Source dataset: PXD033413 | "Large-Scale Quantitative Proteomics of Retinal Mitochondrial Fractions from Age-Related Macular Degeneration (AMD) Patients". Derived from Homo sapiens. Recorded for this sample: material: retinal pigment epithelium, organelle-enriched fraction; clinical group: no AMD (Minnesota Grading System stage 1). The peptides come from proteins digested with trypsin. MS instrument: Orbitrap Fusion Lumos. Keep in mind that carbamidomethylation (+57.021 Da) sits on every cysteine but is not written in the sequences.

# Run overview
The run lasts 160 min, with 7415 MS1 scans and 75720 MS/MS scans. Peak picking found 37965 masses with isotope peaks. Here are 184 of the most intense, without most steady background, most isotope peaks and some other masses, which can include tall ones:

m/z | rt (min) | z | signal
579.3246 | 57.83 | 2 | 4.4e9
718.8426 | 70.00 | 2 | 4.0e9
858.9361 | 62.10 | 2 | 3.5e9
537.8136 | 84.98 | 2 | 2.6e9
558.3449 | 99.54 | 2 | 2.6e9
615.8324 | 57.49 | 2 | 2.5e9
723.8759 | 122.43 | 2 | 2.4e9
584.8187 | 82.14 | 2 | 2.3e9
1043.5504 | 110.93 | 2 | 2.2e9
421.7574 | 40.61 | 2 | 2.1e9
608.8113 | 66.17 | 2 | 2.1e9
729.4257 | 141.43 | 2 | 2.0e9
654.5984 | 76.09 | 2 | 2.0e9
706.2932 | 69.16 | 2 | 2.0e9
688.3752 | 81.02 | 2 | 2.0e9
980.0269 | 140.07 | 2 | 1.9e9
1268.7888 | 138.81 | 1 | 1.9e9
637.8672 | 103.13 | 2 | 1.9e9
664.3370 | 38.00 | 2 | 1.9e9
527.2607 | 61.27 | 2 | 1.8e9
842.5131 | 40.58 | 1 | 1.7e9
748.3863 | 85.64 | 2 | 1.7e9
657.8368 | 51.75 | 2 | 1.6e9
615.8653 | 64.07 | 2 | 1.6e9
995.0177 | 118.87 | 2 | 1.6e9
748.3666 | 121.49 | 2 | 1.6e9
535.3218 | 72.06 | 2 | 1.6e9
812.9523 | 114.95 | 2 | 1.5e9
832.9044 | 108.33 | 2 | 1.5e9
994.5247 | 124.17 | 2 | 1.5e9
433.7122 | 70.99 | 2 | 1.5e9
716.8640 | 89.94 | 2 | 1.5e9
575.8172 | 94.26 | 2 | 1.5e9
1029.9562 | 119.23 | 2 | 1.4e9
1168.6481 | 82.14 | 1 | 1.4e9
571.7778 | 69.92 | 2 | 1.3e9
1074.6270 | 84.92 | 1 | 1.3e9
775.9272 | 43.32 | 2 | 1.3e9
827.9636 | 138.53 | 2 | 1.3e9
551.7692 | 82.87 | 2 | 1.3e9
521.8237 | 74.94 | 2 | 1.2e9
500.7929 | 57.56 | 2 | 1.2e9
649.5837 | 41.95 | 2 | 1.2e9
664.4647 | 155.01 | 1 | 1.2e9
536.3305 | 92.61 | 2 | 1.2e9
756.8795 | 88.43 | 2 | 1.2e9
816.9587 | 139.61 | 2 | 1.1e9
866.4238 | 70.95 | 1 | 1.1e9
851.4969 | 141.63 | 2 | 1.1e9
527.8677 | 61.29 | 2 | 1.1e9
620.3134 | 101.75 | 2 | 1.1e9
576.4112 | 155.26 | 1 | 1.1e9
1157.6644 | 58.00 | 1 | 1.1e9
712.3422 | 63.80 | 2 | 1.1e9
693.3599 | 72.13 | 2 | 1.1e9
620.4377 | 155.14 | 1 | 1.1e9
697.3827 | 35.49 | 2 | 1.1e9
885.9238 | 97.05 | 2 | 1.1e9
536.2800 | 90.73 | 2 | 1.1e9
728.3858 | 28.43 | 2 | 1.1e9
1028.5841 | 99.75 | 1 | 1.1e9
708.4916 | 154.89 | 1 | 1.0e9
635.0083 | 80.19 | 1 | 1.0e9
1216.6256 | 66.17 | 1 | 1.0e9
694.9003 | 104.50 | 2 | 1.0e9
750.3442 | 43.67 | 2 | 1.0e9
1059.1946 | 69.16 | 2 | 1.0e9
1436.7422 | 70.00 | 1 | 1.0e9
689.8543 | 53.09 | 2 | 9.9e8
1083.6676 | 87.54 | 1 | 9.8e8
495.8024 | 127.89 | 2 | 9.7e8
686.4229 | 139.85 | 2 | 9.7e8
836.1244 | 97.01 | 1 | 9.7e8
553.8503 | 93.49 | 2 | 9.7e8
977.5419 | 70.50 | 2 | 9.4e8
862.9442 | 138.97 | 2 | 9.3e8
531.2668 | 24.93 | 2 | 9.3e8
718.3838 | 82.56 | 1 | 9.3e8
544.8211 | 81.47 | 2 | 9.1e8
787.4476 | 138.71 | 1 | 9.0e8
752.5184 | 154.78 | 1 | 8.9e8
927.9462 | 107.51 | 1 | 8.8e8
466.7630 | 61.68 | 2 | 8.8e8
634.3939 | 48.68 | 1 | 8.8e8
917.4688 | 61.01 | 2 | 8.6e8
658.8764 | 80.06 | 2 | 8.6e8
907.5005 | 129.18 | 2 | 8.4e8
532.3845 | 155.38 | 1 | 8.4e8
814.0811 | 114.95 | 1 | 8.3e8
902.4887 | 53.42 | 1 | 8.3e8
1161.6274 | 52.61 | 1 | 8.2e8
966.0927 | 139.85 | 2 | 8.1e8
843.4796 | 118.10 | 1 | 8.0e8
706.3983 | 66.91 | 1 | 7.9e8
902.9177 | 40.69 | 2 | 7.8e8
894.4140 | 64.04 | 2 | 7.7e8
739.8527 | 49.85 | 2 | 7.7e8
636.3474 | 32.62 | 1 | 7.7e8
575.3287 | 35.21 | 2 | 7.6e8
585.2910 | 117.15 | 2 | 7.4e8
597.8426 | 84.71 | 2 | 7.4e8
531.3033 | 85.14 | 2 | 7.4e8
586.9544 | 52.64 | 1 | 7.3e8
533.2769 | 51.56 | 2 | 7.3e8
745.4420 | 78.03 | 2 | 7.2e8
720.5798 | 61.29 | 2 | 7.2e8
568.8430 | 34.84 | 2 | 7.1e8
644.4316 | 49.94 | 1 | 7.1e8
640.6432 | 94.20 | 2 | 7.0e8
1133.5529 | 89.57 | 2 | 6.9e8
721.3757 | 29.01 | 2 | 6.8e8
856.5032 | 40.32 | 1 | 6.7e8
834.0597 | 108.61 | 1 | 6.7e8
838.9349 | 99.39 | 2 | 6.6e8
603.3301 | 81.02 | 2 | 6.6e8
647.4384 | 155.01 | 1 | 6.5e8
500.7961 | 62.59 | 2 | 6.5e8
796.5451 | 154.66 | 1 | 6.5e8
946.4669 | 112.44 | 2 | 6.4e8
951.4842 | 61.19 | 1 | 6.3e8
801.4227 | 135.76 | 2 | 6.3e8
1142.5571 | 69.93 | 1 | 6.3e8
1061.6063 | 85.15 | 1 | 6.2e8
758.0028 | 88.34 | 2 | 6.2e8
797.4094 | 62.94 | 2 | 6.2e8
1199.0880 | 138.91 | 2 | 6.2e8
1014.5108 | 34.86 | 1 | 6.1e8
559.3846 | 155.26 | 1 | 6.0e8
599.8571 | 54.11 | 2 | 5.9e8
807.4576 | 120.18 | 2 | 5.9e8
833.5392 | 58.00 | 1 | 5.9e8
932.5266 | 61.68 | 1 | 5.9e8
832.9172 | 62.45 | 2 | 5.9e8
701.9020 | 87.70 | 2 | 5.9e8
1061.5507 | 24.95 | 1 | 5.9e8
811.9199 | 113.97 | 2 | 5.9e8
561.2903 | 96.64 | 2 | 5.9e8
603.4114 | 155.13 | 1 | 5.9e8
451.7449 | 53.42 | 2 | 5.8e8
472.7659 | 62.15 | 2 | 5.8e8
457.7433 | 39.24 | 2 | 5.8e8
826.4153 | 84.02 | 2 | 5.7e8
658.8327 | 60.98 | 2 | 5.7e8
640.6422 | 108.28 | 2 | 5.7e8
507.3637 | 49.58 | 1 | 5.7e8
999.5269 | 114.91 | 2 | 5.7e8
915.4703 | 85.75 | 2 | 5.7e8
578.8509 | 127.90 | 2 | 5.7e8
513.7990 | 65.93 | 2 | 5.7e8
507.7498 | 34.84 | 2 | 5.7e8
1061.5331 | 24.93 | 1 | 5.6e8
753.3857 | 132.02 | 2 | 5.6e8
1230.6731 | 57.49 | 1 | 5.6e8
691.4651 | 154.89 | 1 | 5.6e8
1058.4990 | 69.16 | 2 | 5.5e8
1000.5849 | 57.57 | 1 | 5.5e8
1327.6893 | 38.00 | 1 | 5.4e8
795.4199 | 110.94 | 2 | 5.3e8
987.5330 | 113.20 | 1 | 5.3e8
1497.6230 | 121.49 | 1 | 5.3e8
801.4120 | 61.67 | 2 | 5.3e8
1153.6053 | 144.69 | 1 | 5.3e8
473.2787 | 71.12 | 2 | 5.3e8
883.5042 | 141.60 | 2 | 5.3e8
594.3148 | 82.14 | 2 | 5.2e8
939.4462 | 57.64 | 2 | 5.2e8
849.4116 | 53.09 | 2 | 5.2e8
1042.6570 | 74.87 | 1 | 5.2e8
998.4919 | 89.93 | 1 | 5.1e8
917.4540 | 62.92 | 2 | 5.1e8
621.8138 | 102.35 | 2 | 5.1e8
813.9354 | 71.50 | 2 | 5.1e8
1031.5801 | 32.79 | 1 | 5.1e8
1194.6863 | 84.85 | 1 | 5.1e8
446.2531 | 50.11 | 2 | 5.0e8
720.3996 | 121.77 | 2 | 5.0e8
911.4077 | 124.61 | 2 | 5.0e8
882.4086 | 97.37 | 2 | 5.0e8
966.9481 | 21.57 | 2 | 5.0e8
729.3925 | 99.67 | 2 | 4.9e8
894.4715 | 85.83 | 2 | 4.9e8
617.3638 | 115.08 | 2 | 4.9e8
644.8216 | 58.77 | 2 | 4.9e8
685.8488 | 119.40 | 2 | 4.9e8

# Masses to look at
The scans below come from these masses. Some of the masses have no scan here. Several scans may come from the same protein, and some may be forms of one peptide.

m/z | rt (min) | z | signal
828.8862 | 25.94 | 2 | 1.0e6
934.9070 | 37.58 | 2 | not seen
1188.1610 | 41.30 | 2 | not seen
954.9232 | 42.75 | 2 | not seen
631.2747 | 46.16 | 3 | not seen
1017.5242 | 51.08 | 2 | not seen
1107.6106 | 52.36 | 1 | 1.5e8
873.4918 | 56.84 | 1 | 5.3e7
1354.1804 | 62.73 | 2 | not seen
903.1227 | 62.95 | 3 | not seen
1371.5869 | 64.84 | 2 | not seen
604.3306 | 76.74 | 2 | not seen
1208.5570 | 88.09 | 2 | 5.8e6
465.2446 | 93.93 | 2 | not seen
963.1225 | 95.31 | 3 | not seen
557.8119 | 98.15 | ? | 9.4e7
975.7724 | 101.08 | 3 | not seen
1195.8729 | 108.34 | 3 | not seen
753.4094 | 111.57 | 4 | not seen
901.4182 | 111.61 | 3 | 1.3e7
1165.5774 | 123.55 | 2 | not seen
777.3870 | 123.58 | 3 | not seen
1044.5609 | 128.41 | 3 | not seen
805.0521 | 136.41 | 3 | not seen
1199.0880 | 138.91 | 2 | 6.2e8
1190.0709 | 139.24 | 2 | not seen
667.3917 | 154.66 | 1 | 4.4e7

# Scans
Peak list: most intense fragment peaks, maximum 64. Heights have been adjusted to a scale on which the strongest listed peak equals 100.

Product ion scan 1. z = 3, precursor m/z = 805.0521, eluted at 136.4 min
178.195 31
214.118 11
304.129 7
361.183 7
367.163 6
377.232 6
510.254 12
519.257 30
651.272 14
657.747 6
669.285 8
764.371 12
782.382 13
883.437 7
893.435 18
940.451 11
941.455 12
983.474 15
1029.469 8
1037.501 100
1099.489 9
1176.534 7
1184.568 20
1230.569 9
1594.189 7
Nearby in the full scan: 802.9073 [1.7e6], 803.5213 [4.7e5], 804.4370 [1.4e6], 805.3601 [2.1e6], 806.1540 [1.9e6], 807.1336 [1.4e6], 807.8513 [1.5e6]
Peak labels:
782.382,y5+
883.437,y6+
940.451,y7+
1037.501,y8+
519.257,y8++
1184.568,y9+
983.474,y17++
214.118,b2+
361.183,b3+
1029.469,b10+
764.371,y5-H2O+
510.254,y8-H2O++
304.129,internal TW[+15.9949]
367.163,internal PPGD
941.455,y7+ isotope
Suggested sequence: VNFSPPGDTNSLFPGTW[+15.9949]YLER (very low)
From: Hydroxymethylglutaryl-CoA synthase, mitochondrial (HMGCS2, P54868), if the peptide is right

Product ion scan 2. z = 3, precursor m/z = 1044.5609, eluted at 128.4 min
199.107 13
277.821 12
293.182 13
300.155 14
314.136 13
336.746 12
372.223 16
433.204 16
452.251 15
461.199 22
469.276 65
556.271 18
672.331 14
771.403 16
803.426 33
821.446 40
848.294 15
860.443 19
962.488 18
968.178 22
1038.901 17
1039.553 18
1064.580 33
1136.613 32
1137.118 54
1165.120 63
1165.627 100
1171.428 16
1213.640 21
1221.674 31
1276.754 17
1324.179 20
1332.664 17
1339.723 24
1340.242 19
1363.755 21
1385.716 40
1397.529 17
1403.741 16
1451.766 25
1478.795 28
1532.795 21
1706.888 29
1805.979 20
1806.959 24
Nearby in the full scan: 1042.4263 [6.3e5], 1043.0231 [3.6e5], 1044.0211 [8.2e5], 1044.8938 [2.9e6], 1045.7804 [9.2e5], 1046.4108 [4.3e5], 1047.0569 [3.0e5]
Peak labels:
372.223,y4+
469.276,y5+
821.446,y9+
1064.580,y11+
1276.754,y13+
1363.755,y14+
1478.795,y15+
1706.888,y17+
1805.979,y18+
1136.613,y23++
1165.120,y24++
1221.674,y25++
1451.766,y29++
968.178,y29+++
803.426,b7+
860.443,b8+
1213.640,b12+
452.251,y5-NH3+
672.331,b6-H2O+
1038.901,prec-NH3+++
199.107,internal TP
314.136,internal PES
461.199,internal PESF
1137.118,y23++ isotope
1165.627,y24++ isotope
Suggested sequence: KTPESFLGPNAALVDLDSLVSRPGPTPPGAK (fairly high)
From: Epsin-1 (EPN1, Q9Y6I3)

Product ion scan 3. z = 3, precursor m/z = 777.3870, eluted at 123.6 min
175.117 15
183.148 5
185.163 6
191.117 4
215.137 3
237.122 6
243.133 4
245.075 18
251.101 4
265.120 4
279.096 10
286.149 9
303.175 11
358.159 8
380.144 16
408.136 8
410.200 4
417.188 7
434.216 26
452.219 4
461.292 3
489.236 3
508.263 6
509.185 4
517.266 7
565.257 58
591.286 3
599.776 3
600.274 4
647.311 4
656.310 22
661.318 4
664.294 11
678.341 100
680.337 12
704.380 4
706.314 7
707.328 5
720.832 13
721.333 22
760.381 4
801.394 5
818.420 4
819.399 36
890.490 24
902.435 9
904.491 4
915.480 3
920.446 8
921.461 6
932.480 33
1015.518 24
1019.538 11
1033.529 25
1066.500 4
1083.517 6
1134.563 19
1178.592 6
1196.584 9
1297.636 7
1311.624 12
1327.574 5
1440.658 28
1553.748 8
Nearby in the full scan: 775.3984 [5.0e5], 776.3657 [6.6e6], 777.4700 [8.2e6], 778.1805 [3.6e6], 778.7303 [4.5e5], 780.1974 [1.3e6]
Peak labels:
175.117,y1+
303.175,y2+
434.216,y3+
565.257,y4+
678.341,y5+
890.490,y7+
1019.538,y8+
1134.563,y9+
1297.636,y10+
461.292,b4+
704.380,b6+
819.399,b7+
410.200,b7++
932.480,b8+
1033.529,b9+
517.266,b9++
1196.584,b10+
1311.624,b11+
656.310,b11++
1440.658,b12+
720.832,b12++
1553.748,b13+
286.149,y2-NH3+
417.188,y3-NH3+
661.318,y5-NH3+
760.381,y6-NH3+
801.394,b7-H2O+
1015.518,b9-H2O+
508.263,b9-H2O++
1178.592,b10-H2O+
647.311,b11-H2O++
183.148,a2+
904.491,a8+
215.137,internal IT
237.122,internal TY-CO
243.133,internal EL
245.075,internal ED
251.101,internal YD-CO
265.120,internal TY
279.096,internal YD
358.159,internal EDI
380.144,internal TYD
408.136,internal YDE
509.185,internal TYDE
591.286,internal PIHNE
706.314,internal PIHNED
721.333,b12++ isotope
Suggested sequence: IPIHNEDITYDELVLMMQR (high)
From: Protein TFG (TFG, Q92734)

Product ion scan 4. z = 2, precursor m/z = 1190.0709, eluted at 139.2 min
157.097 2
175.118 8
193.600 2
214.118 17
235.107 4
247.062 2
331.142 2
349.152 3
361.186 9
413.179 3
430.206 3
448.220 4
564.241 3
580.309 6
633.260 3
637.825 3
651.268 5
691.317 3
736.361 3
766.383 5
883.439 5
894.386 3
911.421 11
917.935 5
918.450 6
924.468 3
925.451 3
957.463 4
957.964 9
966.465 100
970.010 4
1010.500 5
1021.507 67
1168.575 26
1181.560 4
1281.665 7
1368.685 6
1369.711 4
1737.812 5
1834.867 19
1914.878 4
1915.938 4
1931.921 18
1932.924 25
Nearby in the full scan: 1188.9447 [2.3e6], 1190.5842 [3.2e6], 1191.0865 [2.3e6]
Peak labels:
175.118,y1+
580.309,y4+
766.383,y5+
1021.507,y8+
1168.575,y9+
1281.665,y10+
1368.685,y11+
1737.812,y15+
1834.867,y16+
917.935,y16++
1931.921,y17+
966.465,y17++
214.118,b2+
361.186,b3+
448.220,b4+
1914.878,y17-NH3+
957.463,y17-H2O++
957.964,y17-NH3++
430.206,b4-H2O+
1181.560,prec-NH3++
235.107,internal FS
349.152,internal NFS
564.241,internal PPGD[-18.0106]TN
1932.924,y17+ isotope
Suggested sequence: VNFSPPGD[-18.0106]TNSLFPGTWYLER (medium) / VNFSPPGDT[-18.0106]NSLFPGTWYLER (very low)
The peaks do not settle the modification site.
From: Hydroxymethylglutaryl-CoA synthase, mitochondrial (HMGCS2, P54868)

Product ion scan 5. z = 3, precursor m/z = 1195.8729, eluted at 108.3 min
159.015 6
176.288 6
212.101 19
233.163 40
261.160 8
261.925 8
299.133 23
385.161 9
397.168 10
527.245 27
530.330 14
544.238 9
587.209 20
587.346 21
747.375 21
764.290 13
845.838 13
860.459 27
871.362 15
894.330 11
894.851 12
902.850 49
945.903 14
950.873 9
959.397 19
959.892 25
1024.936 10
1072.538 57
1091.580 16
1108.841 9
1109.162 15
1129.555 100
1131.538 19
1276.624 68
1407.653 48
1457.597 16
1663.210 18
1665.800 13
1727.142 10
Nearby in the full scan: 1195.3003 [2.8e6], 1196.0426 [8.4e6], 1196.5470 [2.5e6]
Peak labels: none
Suggested sequence: unidentified

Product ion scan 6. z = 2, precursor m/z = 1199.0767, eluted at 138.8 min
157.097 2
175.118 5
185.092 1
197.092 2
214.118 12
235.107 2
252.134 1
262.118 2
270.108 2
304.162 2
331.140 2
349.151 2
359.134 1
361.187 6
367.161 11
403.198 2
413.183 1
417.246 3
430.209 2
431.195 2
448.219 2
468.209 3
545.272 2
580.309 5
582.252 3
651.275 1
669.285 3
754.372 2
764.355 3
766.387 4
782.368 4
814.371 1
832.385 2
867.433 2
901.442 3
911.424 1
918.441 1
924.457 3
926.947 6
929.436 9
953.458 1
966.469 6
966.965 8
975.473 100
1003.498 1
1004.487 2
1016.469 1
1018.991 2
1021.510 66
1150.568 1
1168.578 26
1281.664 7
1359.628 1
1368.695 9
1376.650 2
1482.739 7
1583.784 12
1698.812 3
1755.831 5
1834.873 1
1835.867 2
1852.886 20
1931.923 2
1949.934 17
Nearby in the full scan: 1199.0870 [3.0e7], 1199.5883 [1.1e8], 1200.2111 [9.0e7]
Peak labels:
175.118,y1+
304.162,y2+
417.246,y3+
580.309,y4+
766.387,y5+
867.433,y6+
924.457,y7+
1021.510,y8+
1168.578,y9+
1281.664,y10+
1368.695,y11+
1482.739,y12+
1583.784,y13+
1698.812,y14+
1755.831,y15+
1852.886,y16+
926.947,y16++
1949.934,y17+
975.473,y17++
1018.991,y18++
214.118,b2+
361.187,b3+
448.219,b4+
545.272,b5+
814.371,b8+
1376.650,b13+
1003.498,y8-H2O+
1004.487,y8-NH3+
1150.568,y9-H2O+
1834.873,y16-H2O+
1835.867,y16-NH3+
918.441,y16-NH3++
1931.923,y17-H2O+
966.469,y17-H2O++
966.965,y17-NH3++
197.092,b2-NH3+
430.209,b4-H2O+
431.195,b4-NH3+
1359.628,b13-NH3+
157.097,internal SP-CO
185.092,internal SP
235.107,internal FS
252.134,internal PPG
262.118,internal NF
270.108,internal PGD
331.140,internal NFS-H2O
349.151,internal NFS
367.161,internal PPGD
403.198,internal FPGT
468.209,internal PPGDT
582.252,internal PPGDTN
Suggested sequence: VNFSPPGDTNSLFPGTWYLER (high)
From: Hydroxymethylglutaryl-CoA synthase, mitochondrial (HMGCS2, P54868)

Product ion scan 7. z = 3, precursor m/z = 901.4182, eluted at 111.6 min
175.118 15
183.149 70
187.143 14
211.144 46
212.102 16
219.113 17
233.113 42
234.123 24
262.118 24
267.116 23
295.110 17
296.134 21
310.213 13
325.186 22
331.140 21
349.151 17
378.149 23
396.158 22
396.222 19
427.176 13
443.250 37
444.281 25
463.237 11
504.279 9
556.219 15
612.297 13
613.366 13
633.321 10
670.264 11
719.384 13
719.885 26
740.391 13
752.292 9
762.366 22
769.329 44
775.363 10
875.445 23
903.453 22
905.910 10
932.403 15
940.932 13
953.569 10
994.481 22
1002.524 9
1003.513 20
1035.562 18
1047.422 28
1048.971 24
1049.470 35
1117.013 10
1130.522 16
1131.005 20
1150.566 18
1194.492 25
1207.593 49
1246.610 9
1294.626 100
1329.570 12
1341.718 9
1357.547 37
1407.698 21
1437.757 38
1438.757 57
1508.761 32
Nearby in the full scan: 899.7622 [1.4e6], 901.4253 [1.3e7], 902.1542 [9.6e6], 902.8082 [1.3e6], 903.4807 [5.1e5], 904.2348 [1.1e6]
Peak labels:
233.113,y2+
443.250,y4+
1508.761,y13+
296.134,b3+
427.176,b4+
556.219,b5+
670.264,b6+
769.329,b7+
932.403,b8+
1047.422,b9+
1194.492,b10+
1357.547,b11+
940.932,b16++
1048.971,b18++
310.213,internal PIV
325.186,internal PNL
396.222,internal PNLA
612.297,internal PNLASE
1049.470,b18++ isotope
Suggested sequence: GTHMENVYDFYKPNLASEYPIVD (high)
From: Hydroxymethylglutaryl-CoA synthase, mitochondrial (HMGCS2, P54868)

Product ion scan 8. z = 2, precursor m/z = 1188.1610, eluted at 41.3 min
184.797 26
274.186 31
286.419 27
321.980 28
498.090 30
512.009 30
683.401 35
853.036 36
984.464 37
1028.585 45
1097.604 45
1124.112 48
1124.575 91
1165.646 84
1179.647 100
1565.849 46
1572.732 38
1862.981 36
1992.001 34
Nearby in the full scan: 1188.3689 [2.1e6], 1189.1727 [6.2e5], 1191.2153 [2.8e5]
Peak labels:
1028.585,y9+
1165.646,y10+
1124.112,y21++
683.401,b7+
1097.604,b11+
1862.981,b18+
1179.647,prec-NH3++
Suggested sequence: KAAVEALQSQALHATSQQPLRK (fairly high)
From: Septin-8 (SEPTIN8, Q92599)

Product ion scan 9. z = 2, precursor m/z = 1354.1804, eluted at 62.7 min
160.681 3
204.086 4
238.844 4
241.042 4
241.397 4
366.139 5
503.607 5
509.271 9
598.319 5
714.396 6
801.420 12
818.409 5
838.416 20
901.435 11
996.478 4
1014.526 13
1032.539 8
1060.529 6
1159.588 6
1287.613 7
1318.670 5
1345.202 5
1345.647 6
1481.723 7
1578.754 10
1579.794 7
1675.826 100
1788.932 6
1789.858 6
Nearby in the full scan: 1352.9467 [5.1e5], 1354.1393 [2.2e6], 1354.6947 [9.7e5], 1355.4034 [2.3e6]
Peak labels:
714.396,y6+
801.420,y7+
1060.529,y9+
1159.588,y10+
1481.723,y13+
1578.754,y14+
1675.826,y15+
838.416,y15++
1788.932,y16+
598.319,b6+
818.409,b8+
1032.539,b10+
509.271,b5-H2O+
901.435,b9-H2O+
1014.526,b10-H2O+
1789.858,b17-H2O+
1345.202,prec-H2O++
1345.647,prec-NH3++
Suggested sequence: TPQTVAGYTIPPGHQVCVSPTVNQR (fairly high)
From: Lanosterol 14-alpha demethylase (CYP51A1, Q16850)

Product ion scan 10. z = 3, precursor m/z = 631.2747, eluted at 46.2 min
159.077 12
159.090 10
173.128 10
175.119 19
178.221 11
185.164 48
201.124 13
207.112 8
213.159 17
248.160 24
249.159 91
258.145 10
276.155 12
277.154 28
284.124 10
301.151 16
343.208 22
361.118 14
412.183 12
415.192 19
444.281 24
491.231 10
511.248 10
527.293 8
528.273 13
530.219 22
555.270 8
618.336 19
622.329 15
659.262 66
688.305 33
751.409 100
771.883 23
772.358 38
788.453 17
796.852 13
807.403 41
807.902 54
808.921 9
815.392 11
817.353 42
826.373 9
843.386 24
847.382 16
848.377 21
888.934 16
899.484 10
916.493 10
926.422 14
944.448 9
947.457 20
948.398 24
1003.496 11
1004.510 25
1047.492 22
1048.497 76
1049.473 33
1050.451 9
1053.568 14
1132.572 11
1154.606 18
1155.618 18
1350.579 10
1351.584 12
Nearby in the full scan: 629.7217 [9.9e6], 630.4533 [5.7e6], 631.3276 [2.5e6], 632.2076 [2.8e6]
Peak labels:
301.151,y3+
528.273,y5+
688.305,y6+
817.353,y7+
948.398,y8+
415.192,b3+
530.219,b4+
659.262,b5+
772.358,b6+
843.386,b7+
944.448,b8+
284.124,y3-NH3+
511.248,y5-NH3+
826.373,b7-NH3+
926.422,b8-H2O+
815.392,a7+
Suggested sequence: EREDEIATMECINN[-17.0265]GK (medium)
From: 4-trimethylaminobutyraldehyde dehydrogenase (ALDH9A1, P49189), if the peptide is right

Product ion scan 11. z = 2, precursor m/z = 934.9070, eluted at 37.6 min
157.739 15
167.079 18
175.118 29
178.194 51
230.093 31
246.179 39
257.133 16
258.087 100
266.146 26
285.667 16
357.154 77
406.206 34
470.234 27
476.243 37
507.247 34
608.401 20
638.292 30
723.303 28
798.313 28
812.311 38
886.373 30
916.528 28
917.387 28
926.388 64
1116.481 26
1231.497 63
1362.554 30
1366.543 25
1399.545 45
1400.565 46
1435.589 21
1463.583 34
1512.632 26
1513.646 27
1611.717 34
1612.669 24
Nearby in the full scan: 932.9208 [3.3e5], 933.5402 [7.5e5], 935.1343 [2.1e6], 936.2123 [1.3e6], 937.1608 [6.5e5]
Peak labels:
246.179,y2+
406.206,y3+
507.247,y4+
638.292,y5+
1399.545,y11+
1512.632,y12+
1611.717,y13+
886.373,y14++
258.087,b2+
357.154,b3+
470.234,b4+
1116.481,b9+
1231.497,b10+
1362.554,b11+
1463.583,b12+
812.311,b13++
723.303,b12-H2O++
230.093,a2+
1435.589,a12+
926.388,prec-NH3++
1513.646,y12+ isotope
Suggested sequence: PCVLTNCRDDMTCVK (high)
From: 4-trimethylaminobutyraldehyde dehydrogenase (ALDH9A1, P49189)

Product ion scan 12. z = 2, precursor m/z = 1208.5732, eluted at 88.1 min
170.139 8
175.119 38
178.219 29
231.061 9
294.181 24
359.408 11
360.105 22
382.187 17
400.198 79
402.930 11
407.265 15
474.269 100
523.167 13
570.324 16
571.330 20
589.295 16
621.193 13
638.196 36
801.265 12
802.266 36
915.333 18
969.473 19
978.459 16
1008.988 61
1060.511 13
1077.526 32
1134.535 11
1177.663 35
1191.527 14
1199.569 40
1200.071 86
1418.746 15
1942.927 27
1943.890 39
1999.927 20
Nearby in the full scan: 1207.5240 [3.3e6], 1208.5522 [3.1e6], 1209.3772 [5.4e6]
Peak labels:
175.119,y1+
474.269,y4+
589.295,y5+
1134.535,y9+
1008.988,y17++
1077.526,y18++
400.198,b3+
969.473,b8+
1942.927,b16+
1999.927,b17+
382.187,b3-H2O+
1199.569,prec-H2O++
1200.071,prec-NH3++
Suggested sequence: YVHPLTEEAIEEMERDGLER (fairly high)
From: Ferrochelatase, mitochondrial (FECH, P22830)

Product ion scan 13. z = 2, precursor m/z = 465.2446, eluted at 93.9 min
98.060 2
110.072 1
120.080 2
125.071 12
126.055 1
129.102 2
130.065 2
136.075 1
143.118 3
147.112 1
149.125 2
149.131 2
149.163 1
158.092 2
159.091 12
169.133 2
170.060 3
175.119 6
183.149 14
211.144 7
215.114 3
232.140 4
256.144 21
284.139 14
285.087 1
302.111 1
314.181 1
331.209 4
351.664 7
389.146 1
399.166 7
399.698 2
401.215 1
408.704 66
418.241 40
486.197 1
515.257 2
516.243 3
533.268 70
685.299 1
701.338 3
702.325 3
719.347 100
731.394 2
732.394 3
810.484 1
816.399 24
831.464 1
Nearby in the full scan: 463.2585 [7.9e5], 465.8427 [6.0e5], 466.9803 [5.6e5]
Peak labels:
175.119,y1+
232.140,y2+
331.209,y3+
418.241,y4+
533.268,y5+
719.347,y6+
816.399,y7+
408.704,y7++
211.144,b2+
158.092,y1-NH3+
215.114,y2-NH3+
314.181,y3-NH3+
401.215,y4-NH3+
515.257,y5-H2O+
516.243,y5-NH3+
701.338,y6-H2O+
702.325,y6-NH3+
351.664,y6-NH3++
399.698,y7-H2O++
183.149,a2+
256.144,internal PW-CO
284.139,internal PW
302.111,internal WD
389.146,internal WDS
399.166,internal PWD
486.197,internal PWDS
159.091,imm W
Suggested sequence: LPWDSVGR (high)
From: Hydroxymethylglutaryl-CoA synthase, mitochondrial (HMGCS2, P54868)

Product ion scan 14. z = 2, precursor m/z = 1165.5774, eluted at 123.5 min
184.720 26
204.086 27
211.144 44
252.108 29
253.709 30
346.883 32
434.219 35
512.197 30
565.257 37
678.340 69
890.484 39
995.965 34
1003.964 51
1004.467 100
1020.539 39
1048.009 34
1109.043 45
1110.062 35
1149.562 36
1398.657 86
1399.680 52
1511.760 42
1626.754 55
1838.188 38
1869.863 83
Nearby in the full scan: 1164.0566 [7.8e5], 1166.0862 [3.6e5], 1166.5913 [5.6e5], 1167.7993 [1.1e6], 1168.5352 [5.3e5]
Same neutral mass as scan 3, at another charge and at about the same time. The peaks in common include scan 3's y3+, y4+, y5+ and y7+.
Peak labels:
434.219,y3+
565.257,y4+
678.340,y5+
890.484,y7+
1398.657,y11+
1511.760,y12+
1869.863,y15+
1003.964,y16++
1109.043,y18++
211.144,b2+
252.108,internal HN
1004.467,y16++ isotope
Suggested sequence: IPIHNEDITYDELVLMMQR (high)
From: Protein TFG (TFG, Q92734)

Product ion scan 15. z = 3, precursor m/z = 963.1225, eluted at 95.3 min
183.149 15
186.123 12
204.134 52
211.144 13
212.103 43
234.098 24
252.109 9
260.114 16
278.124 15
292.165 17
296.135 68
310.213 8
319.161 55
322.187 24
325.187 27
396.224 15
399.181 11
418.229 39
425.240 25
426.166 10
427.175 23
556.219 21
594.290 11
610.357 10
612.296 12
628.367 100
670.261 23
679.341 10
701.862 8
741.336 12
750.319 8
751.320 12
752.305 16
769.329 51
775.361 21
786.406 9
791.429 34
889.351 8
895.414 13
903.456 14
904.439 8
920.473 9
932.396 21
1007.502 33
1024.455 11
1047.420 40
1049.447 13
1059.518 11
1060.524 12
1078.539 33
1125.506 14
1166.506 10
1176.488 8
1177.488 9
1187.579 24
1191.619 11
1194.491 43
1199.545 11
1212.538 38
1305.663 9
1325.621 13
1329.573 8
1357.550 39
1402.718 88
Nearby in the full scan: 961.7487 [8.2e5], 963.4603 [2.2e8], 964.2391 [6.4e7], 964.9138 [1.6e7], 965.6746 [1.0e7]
Against scan 7, this peptide measures about 185.11 Da heavier. Recurring here: that scan's b4+, b5+, b6+, b7+, b8+, b9+, b10+ and b11+. Shifted by that mass: that scan's y2+ to 418.229 (y4+ here), y4+ to 628.367 (y6+ here).
Peak labels:
204.134,y2+
319.161,y3+
418.229,y4+
628.367,y6+
791.429,y7+
920.473,y8+
1007.502,y9+
1078.539,y10+
1191.619,y11+
1305.663,y12+
1402.718,y13+
701.862,y13++
296.135,b3+
427.175,b4+
556.219,b5+
670.261,b6+
769.329,b7+
932.396,b8+
1047.420,b9+
1194.491,b10+
1357.550,b11+
186.123,y2-H2O+
610.357,y6-H2O+
1060.524,y10-H2O+
278.124,b3-H2O+
751.320,b7-H2O+
752.305,b7-NH3+
1176.488,b10-H2O+
399.181,a4+
741.336,a7+
183.149,internal PI-CO
211.144,internal PI
212.103,internal PN
292.165,internal YK
310.213,internal PIV
325.187,internal PNL
396.224,internal PNLA
425.240,internal PIVD
426.166,internal YDF
612.296,internal PNLASE
1177.488,b10-H2O+ isotope
Suggested sequence: GTHMENVYDFYKPNLASEYPIVDGK (high)
From: Hydroxymethylglutaryl-CoA synthase, mitochondrial (HMGCS2, P54868)

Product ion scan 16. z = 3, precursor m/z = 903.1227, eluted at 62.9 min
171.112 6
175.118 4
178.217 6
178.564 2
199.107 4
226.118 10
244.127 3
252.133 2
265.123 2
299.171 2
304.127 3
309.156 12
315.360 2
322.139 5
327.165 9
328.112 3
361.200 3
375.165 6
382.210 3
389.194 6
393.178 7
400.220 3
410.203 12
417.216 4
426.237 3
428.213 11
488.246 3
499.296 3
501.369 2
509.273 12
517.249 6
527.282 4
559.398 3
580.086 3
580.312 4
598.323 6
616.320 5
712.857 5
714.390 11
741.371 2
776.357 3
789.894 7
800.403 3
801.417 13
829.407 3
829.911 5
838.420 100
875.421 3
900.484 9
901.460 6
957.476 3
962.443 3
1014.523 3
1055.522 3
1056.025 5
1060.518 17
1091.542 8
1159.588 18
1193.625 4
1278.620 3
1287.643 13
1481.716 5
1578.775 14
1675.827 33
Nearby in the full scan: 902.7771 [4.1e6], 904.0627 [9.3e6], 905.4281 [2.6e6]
The same neutral mass as scan 9, in a different charge state and at about the same time. Shared peaks include scan 9's y6+, y7+, y9+, y10+, y13+, y14+, y15+ and y15++.
Peak labels:
175.118,y1+
417.216,y3+
714.390,y6+
801.417,y7+
900.484,y8+
1060.518,y9+
1159.588,y10+
1287.643,y11+
712.857,y12++
1481.716,y13+
741.371,y13++
1578.775,y14+
789.894,y14++
1675.827,y15+
838.420,y15++
1055.522,y19++
199.107,b2+
327.165,b3+
428.213,b4+
527.282,b5+
598.323,b6+
829.407,y15-H2O++
829.911,y15-NH3++
309.156,b3-H2O+
410.203,b4-H2O+
509.273,b5-H2O+
580.312,b6-H2O+
800.403,b8-H2O+
1014.523,b10-H2O+
171.112,a2+
299.171,a3+
400.220,a4+
226.118,internal PQ
252.133,internal PPG
304.127,internal GYT-H2O
322.139,internal GYT
389.194,internal PPGH
393.178,internal AGYT
517.249,internal PPGHQ
616.320,internal PPGHQV
1056.025,y19++ isotope
Suggested sequence: TPQTVAGYTIPPGHQVCVSPTVNQR (high)
From: Lanosterol 14-alpha demethylase (CYP51A1, Q16850)

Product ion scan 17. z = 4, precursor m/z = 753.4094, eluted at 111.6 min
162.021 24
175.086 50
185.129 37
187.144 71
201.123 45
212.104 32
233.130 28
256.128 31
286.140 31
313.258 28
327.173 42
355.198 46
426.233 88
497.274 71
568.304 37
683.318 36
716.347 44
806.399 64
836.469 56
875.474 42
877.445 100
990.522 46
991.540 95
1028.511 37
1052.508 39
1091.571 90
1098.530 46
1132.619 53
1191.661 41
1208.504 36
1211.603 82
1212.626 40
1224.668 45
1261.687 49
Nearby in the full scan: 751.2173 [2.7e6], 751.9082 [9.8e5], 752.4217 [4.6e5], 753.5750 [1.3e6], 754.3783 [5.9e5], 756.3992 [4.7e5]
Peak labels:
806.399,y6+
877.445,y7+
990.522,y8+
1091.571,y9+
1261.687,y11+
836.469,y15++
1098.530,b9+
1211.603,b10+
875.474,b15++
187.144,a2+
Suggested sequence: LTFEEHINNIKPSIIAVTLACEELKK (fairly high)
From: Protein diaphanous homolog 2 (DIAPH2, O60879)

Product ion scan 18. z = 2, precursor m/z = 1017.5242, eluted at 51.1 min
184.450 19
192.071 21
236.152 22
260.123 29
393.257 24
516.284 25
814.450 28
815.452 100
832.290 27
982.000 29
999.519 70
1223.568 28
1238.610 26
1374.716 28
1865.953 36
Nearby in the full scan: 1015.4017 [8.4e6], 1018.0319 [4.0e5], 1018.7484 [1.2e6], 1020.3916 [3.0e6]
Peak labels:
516.284,y6+
1865.953,y20+
982.000,y21++
1374.716,b14+
Suggested sequence: APPDGMSGPRPVVLSGPSGAGK (low)
From: Isoform 2 of Guanylate kinase (GUK1, Q16774-2) (or a close relative), if the peptide is right

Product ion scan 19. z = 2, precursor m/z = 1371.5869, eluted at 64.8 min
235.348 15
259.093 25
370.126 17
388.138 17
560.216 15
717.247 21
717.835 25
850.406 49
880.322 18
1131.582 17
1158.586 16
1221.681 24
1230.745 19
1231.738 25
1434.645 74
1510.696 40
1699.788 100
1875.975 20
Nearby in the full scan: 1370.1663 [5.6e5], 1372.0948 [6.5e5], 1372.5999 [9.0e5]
Peak labels:
1434.645,y13+
717.835,y13++
1699.788,y16+
850.406,y16++
259.093,b2+
388.138,b3+
717.247,b6+
880.322,b7+
370.126,b3-H2O+
Suggested sequence: EEEEEAYYPPAPPPYSETDSQASR (fairly high)
From: Lipolysis-stimulated lipoprotein receptor (LSR, Q86X29)

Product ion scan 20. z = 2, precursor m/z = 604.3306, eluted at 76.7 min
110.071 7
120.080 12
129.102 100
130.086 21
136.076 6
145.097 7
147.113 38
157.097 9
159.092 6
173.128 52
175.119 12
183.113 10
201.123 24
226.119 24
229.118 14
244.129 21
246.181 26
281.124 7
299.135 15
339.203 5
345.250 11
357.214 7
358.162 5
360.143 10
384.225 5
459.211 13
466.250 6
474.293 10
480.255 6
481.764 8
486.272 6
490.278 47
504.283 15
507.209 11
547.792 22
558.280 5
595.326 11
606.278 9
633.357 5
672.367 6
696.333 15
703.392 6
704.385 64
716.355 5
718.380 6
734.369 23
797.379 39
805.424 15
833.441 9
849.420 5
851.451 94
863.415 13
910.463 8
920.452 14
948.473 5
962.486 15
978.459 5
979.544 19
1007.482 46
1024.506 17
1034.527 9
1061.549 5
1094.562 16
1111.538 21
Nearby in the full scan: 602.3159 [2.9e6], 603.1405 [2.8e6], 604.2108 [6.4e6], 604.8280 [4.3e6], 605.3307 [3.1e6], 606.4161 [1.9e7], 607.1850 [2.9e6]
Peak labels:
147.113,y1+
246.181,y2+
345.250,y3+
474.293,y4+
704.385,y6+
851.451,y7+
979.544,y8+
490.278,y8++
1094.562,y9+
547.792,y9++
229.118,b2+
357.214,b3+
504.283,b4+
734.369,b6+
863.415,b7+
962.486,b8+
1061.549,b9+
129.102,y1-H2O+
130.086,y1-NH3+
833.441,y7-H2O+
481.764,y8-NH3++
339.203,b3-H2O+
486.272,b4-H2O+
716.355,b6-H2O+
201.123,a2+
595.326,prec-H2O++
244.129,internal DK
358.162,internal EEV
360.143,internal TEE
459.211,internal TEEV
507.209,internal FTEE
120.080,imm F
Suggested sequence: LDKFTEEVVK (high)
From: 4-trimethylaminobutyraldehyde dehydrogenase (ALDH9A1, P49189)

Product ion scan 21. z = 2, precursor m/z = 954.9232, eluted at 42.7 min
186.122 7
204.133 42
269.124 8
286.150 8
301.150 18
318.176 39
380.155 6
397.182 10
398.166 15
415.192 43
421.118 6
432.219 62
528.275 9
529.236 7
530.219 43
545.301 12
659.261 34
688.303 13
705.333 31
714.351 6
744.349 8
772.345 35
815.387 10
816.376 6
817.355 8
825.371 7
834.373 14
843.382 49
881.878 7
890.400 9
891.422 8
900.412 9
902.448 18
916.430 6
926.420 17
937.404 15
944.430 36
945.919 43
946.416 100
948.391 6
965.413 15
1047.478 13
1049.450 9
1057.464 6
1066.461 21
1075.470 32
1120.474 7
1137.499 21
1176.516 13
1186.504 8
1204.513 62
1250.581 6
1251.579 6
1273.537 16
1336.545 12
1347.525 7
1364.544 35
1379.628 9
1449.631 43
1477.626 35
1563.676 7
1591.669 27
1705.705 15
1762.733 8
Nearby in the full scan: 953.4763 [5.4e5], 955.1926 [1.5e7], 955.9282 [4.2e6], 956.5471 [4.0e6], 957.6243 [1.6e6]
Peak labels:
204.133,y2+
318.176,y3+
432.219,y4+
545.301,y5+
705.333,y6+
834.373,y7+
965.413,y8+
1066.461,y9+
1137.499,y10+
1250.581,y11+
1379.628,y12+
890.400,y15++
286.150,b2+
415.192,b3+
530.219,b4+
659.261,b5+
772.345,b6+
843.382,b7+
944.430,b8+
1075.470,b9+
1204.513,b10+
1364.544,b11+
1477.626,b12+
1591.669,b13+
1705.705,b14+
1762.733,b15+
186.122,y2-H2O+
301.150,y3-NH3+
528.275,y5-NH3+
688.303,y6-NH3+
817.355,y7-NH3+
948.391,y8-NH3+
1120.474,y10-NH3+
269.124,b2-NH3+
397.182,b3-H2O+
398.166,b3-NH3+
825.371,b7-H2O+
926.420,b8-H2O+
1057.464,b9-H2O+
529.236,b9-H2O++
1186.504,b10-H2O+
1347.525,b11-NH3+
744.349,a6+
815.387,a7+
916.430,a8+
1047.478,a9+
1176.516,a10+
1336.545,a11+
1449.631,a12+
1563.676,a13+
945.919,prec-H2O++
946.416,prec-NH3++
421.118,internal MEC
1251.579,y11+ isotope
Suggested sequence: EREDEIATMECINNGK (high)
From: 4-trimethylaminobutyraldehyde dehydrogenase (ALDH9A1, P49189)

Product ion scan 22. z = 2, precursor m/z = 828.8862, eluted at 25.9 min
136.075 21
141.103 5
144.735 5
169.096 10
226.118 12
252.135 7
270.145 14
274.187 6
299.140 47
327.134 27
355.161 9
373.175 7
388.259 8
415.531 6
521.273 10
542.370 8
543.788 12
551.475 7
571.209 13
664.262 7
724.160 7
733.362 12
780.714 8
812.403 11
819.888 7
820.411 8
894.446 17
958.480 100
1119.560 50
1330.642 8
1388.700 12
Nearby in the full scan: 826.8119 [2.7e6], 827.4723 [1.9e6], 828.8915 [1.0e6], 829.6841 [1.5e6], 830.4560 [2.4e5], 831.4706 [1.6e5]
Peak labels:
388.259,y4+
733.362,y8+
958.480,y10+
543.788,y11++
1330.642,y13+
327.134,b2+
571.209,b4+
299.140,a2+
819.888,prec-H2O++
226.118,internal PQ
355.161,internal EDK-H2O
373.175,internal EDK
136.075,imm Y
Suggested sequence: YYEDKPQGGACAGLK (fairly high)
From: Cytochrome c oxidase assembly factor 5 (COA5, Q86WW8)

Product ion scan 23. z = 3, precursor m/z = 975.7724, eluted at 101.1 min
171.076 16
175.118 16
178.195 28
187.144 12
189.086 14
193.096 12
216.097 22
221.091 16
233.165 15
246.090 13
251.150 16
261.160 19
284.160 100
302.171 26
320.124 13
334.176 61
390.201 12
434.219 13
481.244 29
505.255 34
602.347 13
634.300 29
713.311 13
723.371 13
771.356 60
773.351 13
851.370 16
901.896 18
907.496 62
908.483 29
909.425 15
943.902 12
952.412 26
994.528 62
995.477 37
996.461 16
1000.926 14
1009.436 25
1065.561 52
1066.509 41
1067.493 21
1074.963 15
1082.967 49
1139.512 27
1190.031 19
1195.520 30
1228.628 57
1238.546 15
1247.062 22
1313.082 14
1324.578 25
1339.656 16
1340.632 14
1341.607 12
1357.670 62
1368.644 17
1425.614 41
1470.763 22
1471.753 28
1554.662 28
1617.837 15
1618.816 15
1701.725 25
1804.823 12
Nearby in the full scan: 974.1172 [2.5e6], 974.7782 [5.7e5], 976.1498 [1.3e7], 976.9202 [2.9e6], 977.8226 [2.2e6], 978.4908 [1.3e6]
Peak labels:
175.118,y1+
434.219,y3+
505.255,y4+
634.300,y5+
771.356,y6+
1195.520,y10+
1324.578,y11+
1425.614,y12+
713.311,y12++
1554.662,y13+
1701.725,y14+
851.370,y14++
901.896,y15++
952.412,y16++
1009.436,y17++
1082.967,y18++
1139.512,y19++
1190.031,y20++
1247.062,y21++
189.086,b2+
302.171,b3+
943.902,y16-NH3++
1000.926,y17-NH3++
1238.546,y21-NH3++
171.076,b2-H2O+
284.160,b3-H2O+
216.097,internal NT
233.165,internal LF-CO
246.090,internal MN
261.160,internal LF
Suggested sequence: STLMNTLFNTTFETEEASHHEACVR (high)
From: Septin-8 (SEPTIN8, Q92599)

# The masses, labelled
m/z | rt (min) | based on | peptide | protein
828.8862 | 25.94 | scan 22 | YYEDKPQGGACAGLK | COA5
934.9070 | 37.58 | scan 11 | PCVLTNCRDDMTCVK | ALDH9A1
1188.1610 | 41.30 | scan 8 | KAAVEALQSQALHATSQQPLRK | SEPTIN8
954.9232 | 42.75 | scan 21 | EREDEIATMECINNGK | ALDH9A1
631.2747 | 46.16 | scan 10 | EREDEIATMECINN[-17.0265]GK (uncertain) | ALDH9A1, if the peptide is right
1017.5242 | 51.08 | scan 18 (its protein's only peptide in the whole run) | APPDGMSGPRPVVLSGPSGAGK (uncertain) | GUK1 (or a close relative), if the peptide is right (rests on one peptide)
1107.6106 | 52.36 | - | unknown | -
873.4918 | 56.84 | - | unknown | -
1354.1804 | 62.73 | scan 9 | TPQTVAGYTIPPGHQVCVSPTVNQR | CYP51A1
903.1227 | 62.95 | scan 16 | TPQTVAGYTIPPGHQVCVSPTVNQR | CYP51A1
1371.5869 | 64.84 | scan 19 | EEEEEAYYPPAPPPYSETDSQASR | LSR
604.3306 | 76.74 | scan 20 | LDKFTEEVVK | ALDH9A1
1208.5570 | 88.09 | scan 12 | YVHPLTEEAIEEMERDGLER | FECH
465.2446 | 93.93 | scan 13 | LPWDSVGR | HMGCS2
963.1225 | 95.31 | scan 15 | GTHMENVYDFYKPNLASEYPIVDGK | HMGCS2
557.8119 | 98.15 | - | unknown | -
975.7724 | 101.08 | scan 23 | STLMNTLFNTTFETEEASHHEACVR | SEPTIN8
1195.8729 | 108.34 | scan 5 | unknown | -
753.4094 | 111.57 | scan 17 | LTFEEHINNIKPSIIAVTLACEELKK | DIAPH2
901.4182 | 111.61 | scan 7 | GTHMENVYDFYKPNLASEYPIVD | HMGCS2
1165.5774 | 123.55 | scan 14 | IPIHNEDITYDELVLMMQR | TFG
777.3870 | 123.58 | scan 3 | IPIHNEDITYDELVLMMQR | TFG
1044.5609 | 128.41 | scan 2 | KTPESFLGPNAALVDLDSLVSRPGPTPPGAK | EPN1
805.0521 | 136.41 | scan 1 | VNFSPPGDTNSLFPGTW[+15.9949]YLER (only a guess) | HMGCS2, if the peptide is right
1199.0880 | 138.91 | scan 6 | VNFSPPGDTNSLFPGTWYLER | HMGCS2
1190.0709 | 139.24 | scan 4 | VNFSPPGD[-18.0106]TNSLFPGTWYLER (site uncertain) | HMGCS2
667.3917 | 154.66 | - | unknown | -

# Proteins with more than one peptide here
- Scans 4, 6, 7, 13 and 15: 4 peptides of Hydroxymethylglutaryl-CoA synthase, mitochondrial (HMGCS2, P54868). These scans cover residues 119-126, 232-256 and 474-494 of its 508 residues. Scan 1 may belong here too.
- Scans 8 and 23: 2 peptides of Septin-8 (SEPTIN8, Q92599). These scans cover residues 58-82 and 402-423 of its 483 residues.
- Scans 11, 20 and 21: 3 peptides of 4-trimethylaminobutyraldehyde dehydrogenase (ALDH9A1, P49189). These scans cover residues 86-101, 301-310 and 375-389 of its 494 residues. Scan 10 may belong here too.